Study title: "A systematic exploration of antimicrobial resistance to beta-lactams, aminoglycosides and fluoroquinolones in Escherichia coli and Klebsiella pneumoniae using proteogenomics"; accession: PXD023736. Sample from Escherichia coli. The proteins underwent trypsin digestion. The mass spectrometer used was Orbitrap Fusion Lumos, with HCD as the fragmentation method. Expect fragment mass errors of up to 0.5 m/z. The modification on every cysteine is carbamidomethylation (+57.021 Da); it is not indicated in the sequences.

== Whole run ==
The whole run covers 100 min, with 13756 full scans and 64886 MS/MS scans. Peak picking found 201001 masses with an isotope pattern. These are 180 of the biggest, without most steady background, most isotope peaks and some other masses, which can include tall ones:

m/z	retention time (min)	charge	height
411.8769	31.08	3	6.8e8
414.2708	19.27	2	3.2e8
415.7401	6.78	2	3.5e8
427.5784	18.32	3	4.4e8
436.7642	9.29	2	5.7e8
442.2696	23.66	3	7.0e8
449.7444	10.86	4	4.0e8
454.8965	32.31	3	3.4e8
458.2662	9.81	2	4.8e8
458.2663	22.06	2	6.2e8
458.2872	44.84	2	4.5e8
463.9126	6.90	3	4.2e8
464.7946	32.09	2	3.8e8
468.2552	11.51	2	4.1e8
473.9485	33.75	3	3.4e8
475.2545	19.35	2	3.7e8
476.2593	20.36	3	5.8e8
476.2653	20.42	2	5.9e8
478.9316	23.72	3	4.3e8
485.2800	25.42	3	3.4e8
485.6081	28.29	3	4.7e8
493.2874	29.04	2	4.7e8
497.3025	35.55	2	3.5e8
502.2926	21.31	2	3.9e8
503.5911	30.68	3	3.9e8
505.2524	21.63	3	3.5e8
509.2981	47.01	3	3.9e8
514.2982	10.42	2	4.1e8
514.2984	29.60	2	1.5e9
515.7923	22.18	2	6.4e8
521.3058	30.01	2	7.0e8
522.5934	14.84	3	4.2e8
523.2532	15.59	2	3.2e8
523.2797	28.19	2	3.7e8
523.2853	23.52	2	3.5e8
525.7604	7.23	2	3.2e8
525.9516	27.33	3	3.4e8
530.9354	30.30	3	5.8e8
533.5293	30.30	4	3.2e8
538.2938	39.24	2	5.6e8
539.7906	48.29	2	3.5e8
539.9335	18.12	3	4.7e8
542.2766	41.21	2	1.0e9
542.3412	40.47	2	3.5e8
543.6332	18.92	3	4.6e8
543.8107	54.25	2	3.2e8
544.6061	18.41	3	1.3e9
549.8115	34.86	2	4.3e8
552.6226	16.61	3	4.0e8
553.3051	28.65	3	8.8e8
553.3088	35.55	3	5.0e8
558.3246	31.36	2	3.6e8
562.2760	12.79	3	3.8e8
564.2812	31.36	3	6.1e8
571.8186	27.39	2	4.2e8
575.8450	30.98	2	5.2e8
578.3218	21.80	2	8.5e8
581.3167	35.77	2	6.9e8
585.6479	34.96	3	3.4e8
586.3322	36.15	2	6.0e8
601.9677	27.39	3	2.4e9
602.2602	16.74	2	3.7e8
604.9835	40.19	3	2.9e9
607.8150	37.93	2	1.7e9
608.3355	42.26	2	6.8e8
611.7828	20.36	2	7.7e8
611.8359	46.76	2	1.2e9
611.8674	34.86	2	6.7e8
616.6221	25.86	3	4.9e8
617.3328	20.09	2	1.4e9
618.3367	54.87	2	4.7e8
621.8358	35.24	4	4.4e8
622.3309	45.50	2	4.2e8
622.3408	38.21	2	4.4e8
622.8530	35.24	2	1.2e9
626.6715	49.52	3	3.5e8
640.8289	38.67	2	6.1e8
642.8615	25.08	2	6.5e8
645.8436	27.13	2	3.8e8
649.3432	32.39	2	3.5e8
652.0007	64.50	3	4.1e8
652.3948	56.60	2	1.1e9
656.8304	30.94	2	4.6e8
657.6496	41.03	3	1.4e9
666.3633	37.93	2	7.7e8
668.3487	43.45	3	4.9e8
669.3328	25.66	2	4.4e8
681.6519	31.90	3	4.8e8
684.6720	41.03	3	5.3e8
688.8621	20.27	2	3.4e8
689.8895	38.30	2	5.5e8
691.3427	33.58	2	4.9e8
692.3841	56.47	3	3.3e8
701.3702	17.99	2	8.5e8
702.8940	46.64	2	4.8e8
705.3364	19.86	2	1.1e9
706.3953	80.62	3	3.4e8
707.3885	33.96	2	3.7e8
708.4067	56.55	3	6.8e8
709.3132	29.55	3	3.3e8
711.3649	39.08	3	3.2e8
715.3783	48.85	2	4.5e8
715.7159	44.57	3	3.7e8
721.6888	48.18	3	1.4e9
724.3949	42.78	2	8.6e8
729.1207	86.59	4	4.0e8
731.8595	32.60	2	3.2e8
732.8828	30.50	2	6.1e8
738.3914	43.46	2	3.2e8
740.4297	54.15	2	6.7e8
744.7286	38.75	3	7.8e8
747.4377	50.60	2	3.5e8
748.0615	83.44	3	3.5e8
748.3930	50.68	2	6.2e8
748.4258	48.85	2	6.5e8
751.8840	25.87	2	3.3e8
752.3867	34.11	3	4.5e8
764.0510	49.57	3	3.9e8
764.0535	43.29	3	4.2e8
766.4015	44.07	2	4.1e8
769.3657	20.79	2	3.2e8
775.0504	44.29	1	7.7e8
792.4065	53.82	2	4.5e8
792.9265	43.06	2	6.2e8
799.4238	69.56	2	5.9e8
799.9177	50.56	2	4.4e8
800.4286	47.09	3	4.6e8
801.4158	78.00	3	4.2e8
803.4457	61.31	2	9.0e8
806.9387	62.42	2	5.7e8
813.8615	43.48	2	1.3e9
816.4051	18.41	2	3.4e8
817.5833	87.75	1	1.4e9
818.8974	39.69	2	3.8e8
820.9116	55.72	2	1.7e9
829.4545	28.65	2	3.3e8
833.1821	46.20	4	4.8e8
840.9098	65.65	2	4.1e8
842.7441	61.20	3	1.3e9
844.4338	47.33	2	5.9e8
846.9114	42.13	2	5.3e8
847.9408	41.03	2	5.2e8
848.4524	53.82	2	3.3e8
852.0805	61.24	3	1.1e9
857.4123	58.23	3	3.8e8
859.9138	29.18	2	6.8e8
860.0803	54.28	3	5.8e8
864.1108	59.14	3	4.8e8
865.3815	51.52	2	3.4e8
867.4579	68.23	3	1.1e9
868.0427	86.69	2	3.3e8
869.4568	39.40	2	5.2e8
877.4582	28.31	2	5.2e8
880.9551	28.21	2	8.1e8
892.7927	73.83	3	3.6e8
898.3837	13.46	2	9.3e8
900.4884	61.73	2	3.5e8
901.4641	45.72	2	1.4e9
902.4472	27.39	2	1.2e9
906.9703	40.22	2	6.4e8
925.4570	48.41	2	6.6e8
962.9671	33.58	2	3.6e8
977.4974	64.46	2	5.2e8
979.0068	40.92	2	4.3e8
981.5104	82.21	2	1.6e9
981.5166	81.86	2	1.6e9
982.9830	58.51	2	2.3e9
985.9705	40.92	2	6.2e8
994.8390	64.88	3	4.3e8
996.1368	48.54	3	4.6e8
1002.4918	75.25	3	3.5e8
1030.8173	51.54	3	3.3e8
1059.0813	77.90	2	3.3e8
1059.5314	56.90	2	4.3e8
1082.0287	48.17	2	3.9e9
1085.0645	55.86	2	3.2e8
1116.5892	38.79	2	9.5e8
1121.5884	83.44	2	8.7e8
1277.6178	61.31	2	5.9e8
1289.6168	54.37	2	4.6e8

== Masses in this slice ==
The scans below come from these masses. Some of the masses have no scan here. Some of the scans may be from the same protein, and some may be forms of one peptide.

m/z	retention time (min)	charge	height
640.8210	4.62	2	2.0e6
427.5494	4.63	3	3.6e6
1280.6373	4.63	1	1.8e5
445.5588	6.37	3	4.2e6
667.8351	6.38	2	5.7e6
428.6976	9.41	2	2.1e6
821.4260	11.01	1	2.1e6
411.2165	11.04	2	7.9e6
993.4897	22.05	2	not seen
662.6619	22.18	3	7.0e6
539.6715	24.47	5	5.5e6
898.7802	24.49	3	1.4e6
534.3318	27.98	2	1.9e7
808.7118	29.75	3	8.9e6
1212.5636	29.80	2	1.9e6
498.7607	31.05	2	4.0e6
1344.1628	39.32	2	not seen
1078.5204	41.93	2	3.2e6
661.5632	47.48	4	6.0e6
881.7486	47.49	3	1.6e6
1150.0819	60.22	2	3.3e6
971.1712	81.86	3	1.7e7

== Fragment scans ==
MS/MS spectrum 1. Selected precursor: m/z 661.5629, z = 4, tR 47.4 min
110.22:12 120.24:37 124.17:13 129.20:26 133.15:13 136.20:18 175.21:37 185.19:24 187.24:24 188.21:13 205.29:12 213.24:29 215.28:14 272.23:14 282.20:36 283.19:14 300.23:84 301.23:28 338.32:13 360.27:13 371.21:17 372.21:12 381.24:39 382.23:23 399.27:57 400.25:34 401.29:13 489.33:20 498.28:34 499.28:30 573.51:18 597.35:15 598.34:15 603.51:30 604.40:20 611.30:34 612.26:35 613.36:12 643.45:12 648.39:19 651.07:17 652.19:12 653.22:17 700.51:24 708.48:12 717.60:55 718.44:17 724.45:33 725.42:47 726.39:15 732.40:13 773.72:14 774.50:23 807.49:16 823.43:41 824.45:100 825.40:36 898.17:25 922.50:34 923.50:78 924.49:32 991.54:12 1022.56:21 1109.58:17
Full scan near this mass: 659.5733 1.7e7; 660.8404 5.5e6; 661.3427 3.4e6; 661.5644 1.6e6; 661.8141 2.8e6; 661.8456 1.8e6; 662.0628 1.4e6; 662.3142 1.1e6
Proposed peptide: GM[Oxidation]AACQTLFTILDSEQEKDEGKR
Certainty: confident
What each peak is:
y1: 175.21
y3: 360.27
y4: 489.33
y6: 732.40
y10 2+: 603.51
y12 2+: 717.60
y14 2+: 824.45
y15 2+: 898.17
imm(F): 120.24

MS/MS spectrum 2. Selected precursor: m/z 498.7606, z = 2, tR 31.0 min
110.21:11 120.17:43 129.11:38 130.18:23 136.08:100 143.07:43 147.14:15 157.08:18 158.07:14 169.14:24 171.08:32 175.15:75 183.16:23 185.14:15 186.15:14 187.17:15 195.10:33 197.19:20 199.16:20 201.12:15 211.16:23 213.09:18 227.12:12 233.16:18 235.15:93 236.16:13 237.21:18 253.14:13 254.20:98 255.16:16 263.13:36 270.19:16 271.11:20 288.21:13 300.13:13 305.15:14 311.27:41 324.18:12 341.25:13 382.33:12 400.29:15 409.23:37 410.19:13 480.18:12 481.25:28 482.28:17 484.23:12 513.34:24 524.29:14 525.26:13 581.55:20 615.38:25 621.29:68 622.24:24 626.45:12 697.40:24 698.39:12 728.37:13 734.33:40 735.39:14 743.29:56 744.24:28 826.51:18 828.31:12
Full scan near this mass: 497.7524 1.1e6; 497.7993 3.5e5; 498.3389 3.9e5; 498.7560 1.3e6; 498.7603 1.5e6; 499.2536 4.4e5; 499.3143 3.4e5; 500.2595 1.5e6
Proposed peptide: YVLPDYAR
Certainty: confident
What each peak is:
y1: 175.15
y3: 409.23
y4: 524.29
y5: 621.29
y5 2+: 311.27
y6: 734.33
b2: 263.13
y1-H2O: 157.08
a2: 235.15
y3 isotope: 410.19
y5 isotope: 622.24
y6 isotope: 735.39

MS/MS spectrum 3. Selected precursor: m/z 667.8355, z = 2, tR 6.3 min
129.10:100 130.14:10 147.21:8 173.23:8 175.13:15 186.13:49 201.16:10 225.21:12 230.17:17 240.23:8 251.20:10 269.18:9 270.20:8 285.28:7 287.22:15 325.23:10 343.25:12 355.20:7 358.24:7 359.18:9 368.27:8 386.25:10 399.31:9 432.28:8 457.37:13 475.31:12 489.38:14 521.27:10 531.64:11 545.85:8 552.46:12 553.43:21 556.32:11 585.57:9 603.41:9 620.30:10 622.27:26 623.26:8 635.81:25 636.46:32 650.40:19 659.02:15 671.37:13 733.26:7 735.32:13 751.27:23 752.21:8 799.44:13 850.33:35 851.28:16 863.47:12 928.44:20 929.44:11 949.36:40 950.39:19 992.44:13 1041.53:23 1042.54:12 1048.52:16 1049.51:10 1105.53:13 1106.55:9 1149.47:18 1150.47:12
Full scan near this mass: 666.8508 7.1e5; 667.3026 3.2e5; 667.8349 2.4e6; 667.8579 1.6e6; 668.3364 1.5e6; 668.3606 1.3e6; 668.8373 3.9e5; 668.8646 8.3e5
Proposed peptide: GKTVVVEGCEEK
Certainty: confident
What each peak is:
y1: 147.21
y5: 622.27
y6: 751.27
y7: 850.33
y8: 949.36
y8 2+: 475.31
y9: 1048.52
y10: 1149.47
b2: 186.13
b3: 287.22
b4: 386.25
y1-H2O: 129.10
y6-H2O: 733.26
b3-H2O: 269.18
b4-H2O: 368.27
b10-H2O: 1041.53
a4: 358.24
p-H2O 2+: 659.02
y5 isotope: 623.26
y6 isotope: 752.21
y7 isotope: 851.28
y8 isotope: 950.39
b10-H2O isotope: 1042.54
y9 isotope: 1049.51
y10 isotope: 1150.47

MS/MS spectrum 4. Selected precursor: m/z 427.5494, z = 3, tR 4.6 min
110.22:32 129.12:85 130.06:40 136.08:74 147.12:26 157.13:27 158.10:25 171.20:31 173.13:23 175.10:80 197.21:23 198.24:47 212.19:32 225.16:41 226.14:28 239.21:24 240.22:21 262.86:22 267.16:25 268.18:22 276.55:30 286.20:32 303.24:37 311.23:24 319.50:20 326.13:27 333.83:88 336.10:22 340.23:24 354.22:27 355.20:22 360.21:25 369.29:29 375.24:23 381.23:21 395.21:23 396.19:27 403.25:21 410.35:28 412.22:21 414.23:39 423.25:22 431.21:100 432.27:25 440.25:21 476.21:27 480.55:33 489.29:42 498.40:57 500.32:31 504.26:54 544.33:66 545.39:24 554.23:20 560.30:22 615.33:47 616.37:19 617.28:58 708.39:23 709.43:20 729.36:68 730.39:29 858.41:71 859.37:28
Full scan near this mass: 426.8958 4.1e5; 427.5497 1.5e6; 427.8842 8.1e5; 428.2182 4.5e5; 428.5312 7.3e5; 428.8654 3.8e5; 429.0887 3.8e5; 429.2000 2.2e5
Proposed peptide: PTSHENALQQR
Certainty: confident
What each peak is:
y1: 175.10
y2: 303.24
y3: 431.21
y4: 544.33
y5: 615.33
y6: 729.36
y7: 858.41
y8 2+: 498.40
b3: 286.20
b4: 423.25
b4 2+: 212.19
b5 2+: 276.55
b6 2+: 333.83
b7 2+: 369.29
b10 2+: 554.23
y1-H2O: 157.13
b7-H2O 2+: 360.21
a4 or y10 3+: 395.21
imm(H): 110.22
y3 isotope: 432.27
y4 isotope: 545.39
y5 isotope: 616.37
y6 isotope: 730.39
y7 isotope: 859.37

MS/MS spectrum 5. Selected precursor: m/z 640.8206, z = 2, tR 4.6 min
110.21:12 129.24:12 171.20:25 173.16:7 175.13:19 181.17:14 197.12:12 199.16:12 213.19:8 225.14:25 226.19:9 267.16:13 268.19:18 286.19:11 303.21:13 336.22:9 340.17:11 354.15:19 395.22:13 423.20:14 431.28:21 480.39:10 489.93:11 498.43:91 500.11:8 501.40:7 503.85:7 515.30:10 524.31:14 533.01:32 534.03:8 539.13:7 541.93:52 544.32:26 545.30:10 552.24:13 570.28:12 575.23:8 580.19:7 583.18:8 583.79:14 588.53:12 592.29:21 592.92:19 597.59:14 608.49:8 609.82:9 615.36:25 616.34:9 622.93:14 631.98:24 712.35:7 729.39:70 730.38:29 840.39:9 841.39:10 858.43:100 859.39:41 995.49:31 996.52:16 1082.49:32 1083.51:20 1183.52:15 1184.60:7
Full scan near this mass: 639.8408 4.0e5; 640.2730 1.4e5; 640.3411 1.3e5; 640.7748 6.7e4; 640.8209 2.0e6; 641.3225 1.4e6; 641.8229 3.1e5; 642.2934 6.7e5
Same neutral mass as scan 4, at another charge and at about the same time. Shared peaks include that scan's y1, y2, y3, y4, y5, y6, y7 and y8 2+.
Proposed peptide: PTSHENALQQR
Certainty: confident
What each peak is:
y1: 175.13
y2: 303.21
y3: 431.28
y4: 544.32
y5: 615.36
y6: 729.39
y7: 858.43
y8: 995.49
y8 2+: 498.43
y9: 1082.49
y9 2+: 541.93
y10: 1183.52
y10 2+: 592.29
b2: 199.16
b4: 423.20
b5: 552.24
y6-NH3: 712.35
y7-H2O: 840.39
y7-NH3: 841.39
b2-H2O: 181.17
b3-H2O: 268.19
a2: 171.20
a4: 395.22
b3 or y2-NH3: 286.19
p-H2O 2+: 631.98
y4 isotope: 545.30
y5 isotope: 616.34
y6 isotope: 730.38
y7 isotope: 859.39
y8 isotope: 996.52
y9 isotope: 1083.51
y10 isotope: 1184.60

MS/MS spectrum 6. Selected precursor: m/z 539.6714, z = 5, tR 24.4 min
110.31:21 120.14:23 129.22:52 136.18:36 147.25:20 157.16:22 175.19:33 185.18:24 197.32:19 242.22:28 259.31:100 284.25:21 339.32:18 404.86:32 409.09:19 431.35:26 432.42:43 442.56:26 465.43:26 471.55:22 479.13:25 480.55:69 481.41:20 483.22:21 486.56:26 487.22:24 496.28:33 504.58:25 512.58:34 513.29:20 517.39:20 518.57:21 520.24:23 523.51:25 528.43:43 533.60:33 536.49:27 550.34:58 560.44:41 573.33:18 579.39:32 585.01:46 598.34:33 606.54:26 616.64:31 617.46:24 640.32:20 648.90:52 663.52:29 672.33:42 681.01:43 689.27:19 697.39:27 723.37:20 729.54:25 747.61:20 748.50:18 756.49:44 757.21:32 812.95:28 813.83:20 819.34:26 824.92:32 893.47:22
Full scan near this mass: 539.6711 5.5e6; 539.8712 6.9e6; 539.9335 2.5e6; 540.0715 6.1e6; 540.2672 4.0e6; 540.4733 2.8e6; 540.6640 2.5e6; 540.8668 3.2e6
Proposed peptide: KLEEHGM[Oxidation]TQLGENHDITLDVSRR
Certainty: fairly confident
What each peak is:
y1: 175.19
y4: 517.39
y4 2+: 259.31
y8 2+: 480.55
y10 2+: 606.54
y11 2+: 663.52
y13 2+: 756.49
y14 2+: 812.95
y15 3+: 585.01
b2: 242.22
y1-H2O: 157.16
b4-NH3: 483.22

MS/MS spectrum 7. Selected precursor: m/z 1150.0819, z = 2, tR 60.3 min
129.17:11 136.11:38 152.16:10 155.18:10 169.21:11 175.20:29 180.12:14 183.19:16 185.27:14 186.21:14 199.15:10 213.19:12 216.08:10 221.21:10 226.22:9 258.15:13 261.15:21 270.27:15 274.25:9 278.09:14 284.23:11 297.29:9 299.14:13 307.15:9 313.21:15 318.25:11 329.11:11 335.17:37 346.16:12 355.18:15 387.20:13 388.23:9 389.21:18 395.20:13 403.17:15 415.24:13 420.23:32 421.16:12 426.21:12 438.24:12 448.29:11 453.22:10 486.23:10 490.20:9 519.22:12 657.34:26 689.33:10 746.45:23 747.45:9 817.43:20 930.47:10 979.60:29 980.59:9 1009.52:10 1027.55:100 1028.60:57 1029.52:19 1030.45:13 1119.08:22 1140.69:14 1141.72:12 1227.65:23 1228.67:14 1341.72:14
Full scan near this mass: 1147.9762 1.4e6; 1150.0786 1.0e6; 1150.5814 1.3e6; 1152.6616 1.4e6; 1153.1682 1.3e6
Proposed peptide: GGYGIVSCYNSLPLAGGGSTLVR with an M+1 precursor
Certainty: confident
What each peak is:
y1: 175.20
y2: 274.25
y3: 387.20
y7: 689.33
y8: 746.45
y9: 817.43
y10: 930.47
y11: 1027.55
y13: 1227.65
y14: 1341.72
b3: 278.09
b4: 335.17
b5: 448.29
y11-H2O: 1009.52
a4: 307.15
a5: 420.23
a6: 519.22
imm(Y): 136.11
y8 isotope: 747.45
y11 isotope: 1028.60
y13 isotope: 1228.67

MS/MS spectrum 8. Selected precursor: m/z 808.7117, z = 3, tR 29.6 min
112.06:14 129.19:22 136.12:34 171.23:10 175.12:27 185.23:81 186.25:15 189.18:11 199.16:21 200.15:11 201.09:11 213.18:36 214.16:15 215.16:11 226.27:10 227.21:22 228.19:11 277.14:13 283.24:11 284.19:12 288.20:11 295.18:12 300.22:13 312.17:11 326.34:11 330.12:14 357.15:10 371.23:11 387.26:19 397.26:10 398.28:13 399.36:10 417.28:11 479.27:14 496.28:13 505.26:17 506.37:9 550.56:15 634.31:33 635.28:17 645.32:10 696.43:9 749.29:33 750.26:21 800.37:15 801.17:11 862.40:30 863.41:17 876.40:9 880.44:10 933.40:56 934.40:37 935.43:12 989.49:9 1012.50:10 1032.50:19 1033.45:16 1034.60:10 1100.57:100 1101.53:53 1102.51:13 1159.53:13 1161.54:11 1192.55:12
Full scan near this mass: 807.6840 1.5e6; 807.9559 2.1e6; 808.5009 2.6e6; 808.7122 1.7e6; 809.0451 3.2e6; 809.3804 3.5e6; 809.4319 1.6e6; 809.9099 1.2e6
Proposed peptide: VIEGDKNVNM[Oxidation]M[Oxidation]EVAIDEACVR
Certainty: confident
What each peak is:
y1: 175.12
y4: 505.26
y5: 634.31
y6: 749.29
y7: 862.40
y8: 933.40
y9: 1032.50
y10: 1161.54
b2: 213.18
b5-H2O: 496.28
a2: 185.23
a4: 371.23
y5 isotope: 635.28
y6 isotope: 750.26
y7 isotope: 863.41
y8 isotope: 934.40
y9 isotope: 1033.45

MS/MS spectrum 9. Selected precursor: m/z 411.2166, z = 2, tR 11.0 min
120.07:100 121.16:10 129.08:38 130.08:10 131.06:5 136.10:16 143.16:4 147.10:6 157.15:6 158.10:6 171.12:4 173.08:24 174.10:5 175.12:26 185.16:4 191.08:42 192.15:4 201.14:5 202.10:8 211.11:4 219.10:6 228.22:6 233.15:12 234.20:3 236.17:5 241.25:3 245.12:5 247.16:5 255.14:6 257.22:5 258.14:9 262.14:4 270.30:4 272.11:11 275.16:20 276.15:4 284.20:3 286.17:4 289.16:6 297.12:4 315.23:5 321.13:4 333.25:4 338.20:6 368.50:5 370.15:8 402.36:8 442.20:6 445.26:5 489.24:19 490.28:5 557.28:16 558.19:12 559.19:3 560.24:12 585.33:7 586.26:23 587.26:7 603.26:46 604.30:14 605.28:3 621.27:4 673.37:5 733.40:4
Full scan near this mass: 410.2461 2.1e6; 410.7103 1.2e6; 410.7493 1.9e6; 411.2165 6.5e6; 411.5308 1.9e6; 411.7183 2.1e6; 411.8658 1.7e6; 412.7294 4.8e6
Proposed peptide: AFNSLNR
Certainty: confident
What each peak is:
y1: 175.12
y2: 289.16
y4: 489.24
y5: 603.26
b2: 219.10
b3: 333.25
y1-H2O: 157.15
y1-NH3: 158.10
y2-NH3: 272.11
y5-H2O: 585.33
y5-NH3: 586.26
y6-NH3: 733.40
b2-H2O: 201.14
b3-H2O: 315.23
a2: 191.08
imm(F): 120.07
y4 isotope: 490.28
y5-NH3 isotope: 587.26
y5 isotope: 604.30

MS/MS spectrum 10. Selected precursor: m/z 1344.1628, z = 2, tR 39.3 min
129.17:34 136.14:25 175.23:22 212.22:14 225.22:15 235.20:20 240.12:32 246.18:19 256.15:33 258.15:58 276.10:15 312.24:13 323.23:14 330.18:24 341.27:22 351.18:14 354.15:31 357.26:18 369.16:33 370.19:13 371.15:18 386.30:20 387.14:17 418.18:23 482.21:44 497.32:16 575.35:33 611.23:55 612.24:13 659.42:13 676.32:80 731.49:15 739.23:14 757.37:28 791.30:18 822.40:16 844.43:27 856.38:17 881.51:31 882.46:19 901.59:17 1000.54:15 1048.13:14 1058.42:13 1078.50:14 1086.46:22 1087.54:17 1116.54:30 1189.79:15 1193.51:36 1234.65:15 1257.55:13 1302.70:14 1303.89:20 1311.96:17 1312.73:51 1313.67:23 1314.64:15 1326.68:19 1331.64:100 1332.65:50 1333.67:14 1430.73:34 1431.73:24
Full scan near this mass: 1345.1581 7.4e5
Proposed peptide: [Gln->pyro-Glu]-QLEQEQM[Oxidation]KQDVPSFRPGDTVEVK
Certainty: fairly confident
What each peak is:
y2: 246.18
y5: 575.35
y8: 844.43
y9: 1000.54
y11: 1234.65
y12: 1331.64
y13: 1430.73
y16 2+: 901.59
b2: 225.22
b3: 354.15
b4: 482.21
b5: 611.23
b6: 739.23
b10: 1257.55
y1-H2O: 129.17
y3-H2O: 357.26
b5 isotope: 612.24
y12 isotope: 1332.65
y13 isotope: 1431.73

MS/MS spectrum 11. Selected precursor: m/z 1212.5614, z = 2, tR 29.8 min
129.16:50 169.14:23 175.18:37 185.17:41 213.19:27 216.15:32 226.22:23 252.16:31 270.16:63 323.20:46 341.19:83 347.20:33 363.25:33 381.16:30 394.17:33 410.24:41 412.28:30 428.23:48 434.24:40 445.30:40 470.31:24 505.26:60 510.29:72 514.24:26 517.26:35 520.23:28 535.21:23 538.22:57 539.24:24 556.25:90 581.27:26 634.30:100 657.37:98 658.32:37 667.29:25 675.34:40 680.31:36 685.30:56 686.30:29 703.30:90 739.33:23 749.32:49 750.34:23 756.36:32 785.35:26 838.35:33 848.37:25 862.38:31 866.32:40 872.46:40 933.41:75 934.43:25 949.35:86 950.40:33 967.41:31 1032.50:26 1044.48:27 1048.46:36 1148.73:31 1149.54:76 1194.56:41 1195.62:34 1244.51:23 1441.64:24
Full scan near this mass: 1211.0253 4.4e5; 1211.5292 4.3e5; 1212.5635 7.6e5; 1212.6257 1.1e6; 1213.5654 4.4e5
The same neutral mass as scan 8, at another charge and at about the same time. Recurring here: that scan's b2, y1, y4, y5, y6, y7, y8 and y9.
Proposed peptide: VIEGDKNVNM[Oxidation]M[Oxidation]EVAIDEACVR
Certainty: confident
What each peak is:
y1: 175.18
y3: 434.24
y4: 505.26
y5: 634.30
y6: 749.32
y7: 862.38
y8: 933.41
y9: 1032.50
y10 2+: 581.27
y13 2+: 785.35
b2: 213.19
b5: 514.24
b7: 756.36
b4-H2O: 381.16
b7-NH3: 739.33
a2: 185.17
y6 isotope: 750.34
y8 isotope: 934.43

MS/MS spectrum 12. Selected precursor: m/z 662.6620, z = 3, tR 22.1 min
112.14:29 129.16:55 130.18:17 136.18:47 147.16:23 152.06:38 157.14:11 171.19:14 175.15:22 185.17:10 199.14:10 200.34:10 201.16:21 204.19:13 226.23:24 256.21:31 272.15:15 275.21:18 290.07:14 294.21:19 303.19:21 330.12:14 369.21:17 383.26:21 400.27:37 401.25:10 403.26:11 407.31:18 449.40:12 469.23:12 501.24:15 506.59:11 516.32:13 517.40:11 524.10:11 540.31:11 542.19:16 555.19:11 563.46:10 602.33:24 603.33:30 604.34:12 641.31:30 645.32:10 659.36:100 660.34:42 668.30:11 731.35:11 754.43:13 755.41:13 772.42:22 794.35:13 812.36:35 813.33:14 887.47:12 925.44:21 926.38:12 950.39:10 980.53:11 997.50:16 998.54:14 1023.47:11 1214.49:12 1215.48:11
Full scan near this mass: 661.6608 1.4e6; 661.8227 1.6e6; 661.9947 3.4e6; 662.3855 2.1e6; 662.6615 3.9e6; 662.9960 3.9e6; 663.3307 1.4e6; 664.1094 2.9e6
Proposed peptide: AM[Oxidation]LHAQSGISSDIGTTPGAR
Certainty: confident
What each peak is:
y1: 175.15
y3: 303.19
y3 2+: 152.06
y4: 400.27
y5: 501.24
y6: 602.33
y7: 659.36
y8: 772.42
y9: 887.47
b4: 469.23
b5: 540.31
b6: 668.30
b8: 812.36
b9: 925.44
b12: 1214.49
y1-H2O: 157.14
y4-NH3: 383.26
y7-H2O: 641.31
y8-H2O: 754.43
b7 or y8-NH3: 755.41
b8-H2O or b16 2+: 794.35
y4 isotope: 401.25
y7 isotope: 660.34
b8 isotope: 813.33
b9 isotope: 926.38
b12 isotope: 1215.48

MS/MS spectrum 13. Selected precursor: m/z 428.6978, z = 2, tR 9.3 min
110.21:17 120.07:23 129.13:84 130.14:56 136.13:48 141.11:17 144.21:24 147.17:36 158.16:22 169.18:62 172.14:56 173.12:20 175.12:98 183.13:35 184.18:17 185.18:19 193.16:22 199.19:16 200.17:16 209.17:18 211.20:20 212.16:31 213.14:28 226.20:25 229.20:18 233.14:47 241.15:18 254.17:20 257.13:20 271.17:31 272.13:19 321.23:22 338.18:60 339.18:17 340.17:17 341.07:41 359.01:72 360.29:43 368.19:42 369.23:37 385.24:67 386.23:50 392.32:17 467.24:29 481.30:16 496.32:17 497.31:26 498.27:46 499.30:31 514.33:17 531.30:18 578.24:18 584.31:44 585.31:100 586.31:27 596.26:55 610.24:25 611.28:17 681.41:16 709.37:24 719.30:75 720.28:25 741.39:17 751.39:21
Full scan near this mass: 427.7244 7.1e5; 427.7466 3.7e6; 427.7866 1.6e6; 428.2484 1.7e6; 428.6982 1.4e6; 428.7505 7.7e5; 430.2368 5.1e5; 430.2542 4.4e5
Proposed peptide: none found

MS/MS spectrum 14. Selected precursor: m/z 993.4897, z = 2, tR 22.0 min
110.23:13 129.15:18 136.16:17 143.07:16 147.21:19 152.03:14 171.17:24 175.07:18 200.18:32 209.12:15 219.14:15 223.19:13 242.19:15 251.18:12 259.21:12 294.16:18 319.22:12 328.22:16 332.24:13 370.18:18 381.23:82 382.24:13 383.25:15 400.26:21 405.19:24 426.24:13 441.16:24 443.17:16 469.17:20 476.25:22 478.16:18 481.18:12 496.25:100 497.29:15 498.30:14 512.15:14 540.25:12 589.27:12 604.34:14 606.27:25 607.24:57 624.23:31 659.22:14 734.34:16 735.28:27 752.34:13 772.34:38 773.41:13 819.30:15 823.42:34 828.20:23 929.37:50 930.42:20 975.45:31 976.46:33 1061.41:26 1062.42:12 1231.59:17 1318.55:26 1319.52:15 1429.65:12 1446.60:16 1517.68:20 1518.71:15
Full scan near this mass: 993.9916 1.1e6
Same neutral mass as scan 12, in a different charge state and at about the same time. The peaks in common include that scan's b4, b5, y1, y4, y7 and y8.
Proposed peptide: AM[Oxidation]LHAQSGISSDIGTTPGAR
Certainty: confident
What each peak is:
y1: 175.07
y4: 400.26
y7: 659.22
y8: 772.34
y11: 1061.41
y13: 1231.59
y14: 1318.55
y15: 1446.60
y16: 1517.68
b2: 219.14
b3: 332.24
b4: 469.17
b5: 540.25
y15-NH3: 1429.65
a4: 441.16
a5: 512.15
y8 isotope: 773.41
y11 isotope: 1062.42
y14 isotope: 1319.52
y16 isotope: 1518.71

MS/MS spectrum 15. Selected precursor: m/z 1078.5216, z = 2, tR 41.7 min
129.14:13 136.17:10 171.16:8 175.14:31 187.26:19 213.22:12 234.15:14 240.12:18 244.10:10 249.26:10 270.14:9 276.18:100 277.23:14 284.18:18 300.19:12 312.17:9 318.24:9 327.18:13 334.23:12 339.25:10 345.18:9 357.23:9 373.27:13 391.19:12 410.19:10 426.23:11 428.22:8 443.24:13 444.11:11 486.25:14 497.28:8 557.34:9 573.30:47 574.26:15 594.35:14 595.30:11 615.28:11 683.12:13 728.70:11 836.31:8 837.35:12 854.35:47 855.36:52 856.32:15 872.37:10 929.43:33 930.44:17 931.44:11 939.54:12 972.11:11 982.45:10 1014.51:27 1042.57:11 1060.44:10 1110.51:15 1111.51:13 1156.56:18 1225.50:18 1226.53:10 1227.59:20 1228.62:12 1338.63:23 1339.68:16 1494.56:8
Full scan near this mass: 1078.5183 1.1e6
Proposed peptide: TLPDAFM[Oxidation]HANIGPSDSPITR
Certainty: confident
What each peak is:
y1: 175.14
y2: 276.18
y4: 486.25
y5: 573.30
y8: 872.37
y10: 1042.57
y11: 1156.56
b3: 312.17
y8-H2O: 854.35
y8-NH3: 855.36
b9-H2O: 982.45
a2: 187.26
a3: 284.18
y9 or b8: 929.43
y12 or b11: 1227.59
y5 isotope: 574.26
y8-NH3 isotope: 856.32

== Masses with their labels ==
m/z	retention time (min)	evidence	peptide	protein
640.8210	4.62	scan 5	PTSHENALQQR	yjjI
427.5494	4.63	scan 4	PTSHENALQQR	yjjI
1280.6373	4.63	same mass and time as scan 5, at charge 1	PTSHENALQQR	yjjI
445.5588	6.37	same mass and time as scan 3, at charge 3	GKTVVVEGCEEK	ydfZ
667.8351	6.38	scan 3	GKTVVVEGCEEK	ydfZ
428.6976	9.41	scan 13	unlabelled	-
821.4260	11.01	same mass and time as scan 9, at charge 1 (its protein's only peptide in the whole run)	AFNSLNR	ynfH (or a close relative) (rests on one peptide)
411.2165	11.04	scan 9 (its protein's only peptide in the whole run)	AFNSLNR	ynfH (or a close relative) (rests on one peptide)
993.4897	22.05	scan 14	AM[Oxidation]LHAQSGISSDIGTTPGAR	yjjI
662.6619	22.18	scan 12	AM[Oxidation]LHAQSGISSDIGTTPGAR	yjjI
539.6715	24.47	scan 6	KLEEHGM[Oxidation]TQLGENHDITLDVSRR	yqhD
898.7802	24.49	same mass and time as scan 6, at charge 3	KLEEHGM[Oxidation]TQLGENHDITLDVSRR	yqhD
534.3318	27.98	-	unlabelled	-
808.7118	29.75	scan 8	VIEGDKNVNM[Oxidation]M[Oxidation]EVAIDEACVR	phoU
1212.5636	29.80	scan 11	VIEGDKNVNM[Oxidation]M[Oxidation]EVAIDEACVR	phoU
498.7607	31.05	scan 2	YVLPDYAR	yjjI
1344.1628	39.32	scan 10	[Gln->pyro-Glu]-QLEQEQM[Oxidation]KQDVPSFRPGDTVEVK	rplS
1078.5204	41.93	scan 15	TLPDAFM[Oxidation]HANIGPSDSPITR	yjjI
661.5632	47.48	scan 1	GM[Oxidation]AACQTLFTILDSEQEKDEGKR	msbA
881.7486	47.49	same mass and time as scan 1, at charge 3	GM[Oxidation]AACQTLFTILDSEQEKDEGKR	msbA
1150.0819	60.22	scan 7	GGYGIVSCYNSLPLAGGGSTLVR with an M+1 precursor	yjjI
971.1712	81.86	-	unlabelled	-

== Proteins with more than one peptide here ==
- Scans 2, 4, 5, 7, 12, 14 and 15: 5 peptides of Uncharacterized protein YjjI (yjjI, P37342). These scans cover residues 2-12, 71-78, 152-171, 229-251 and 373-392 of its 516 residues.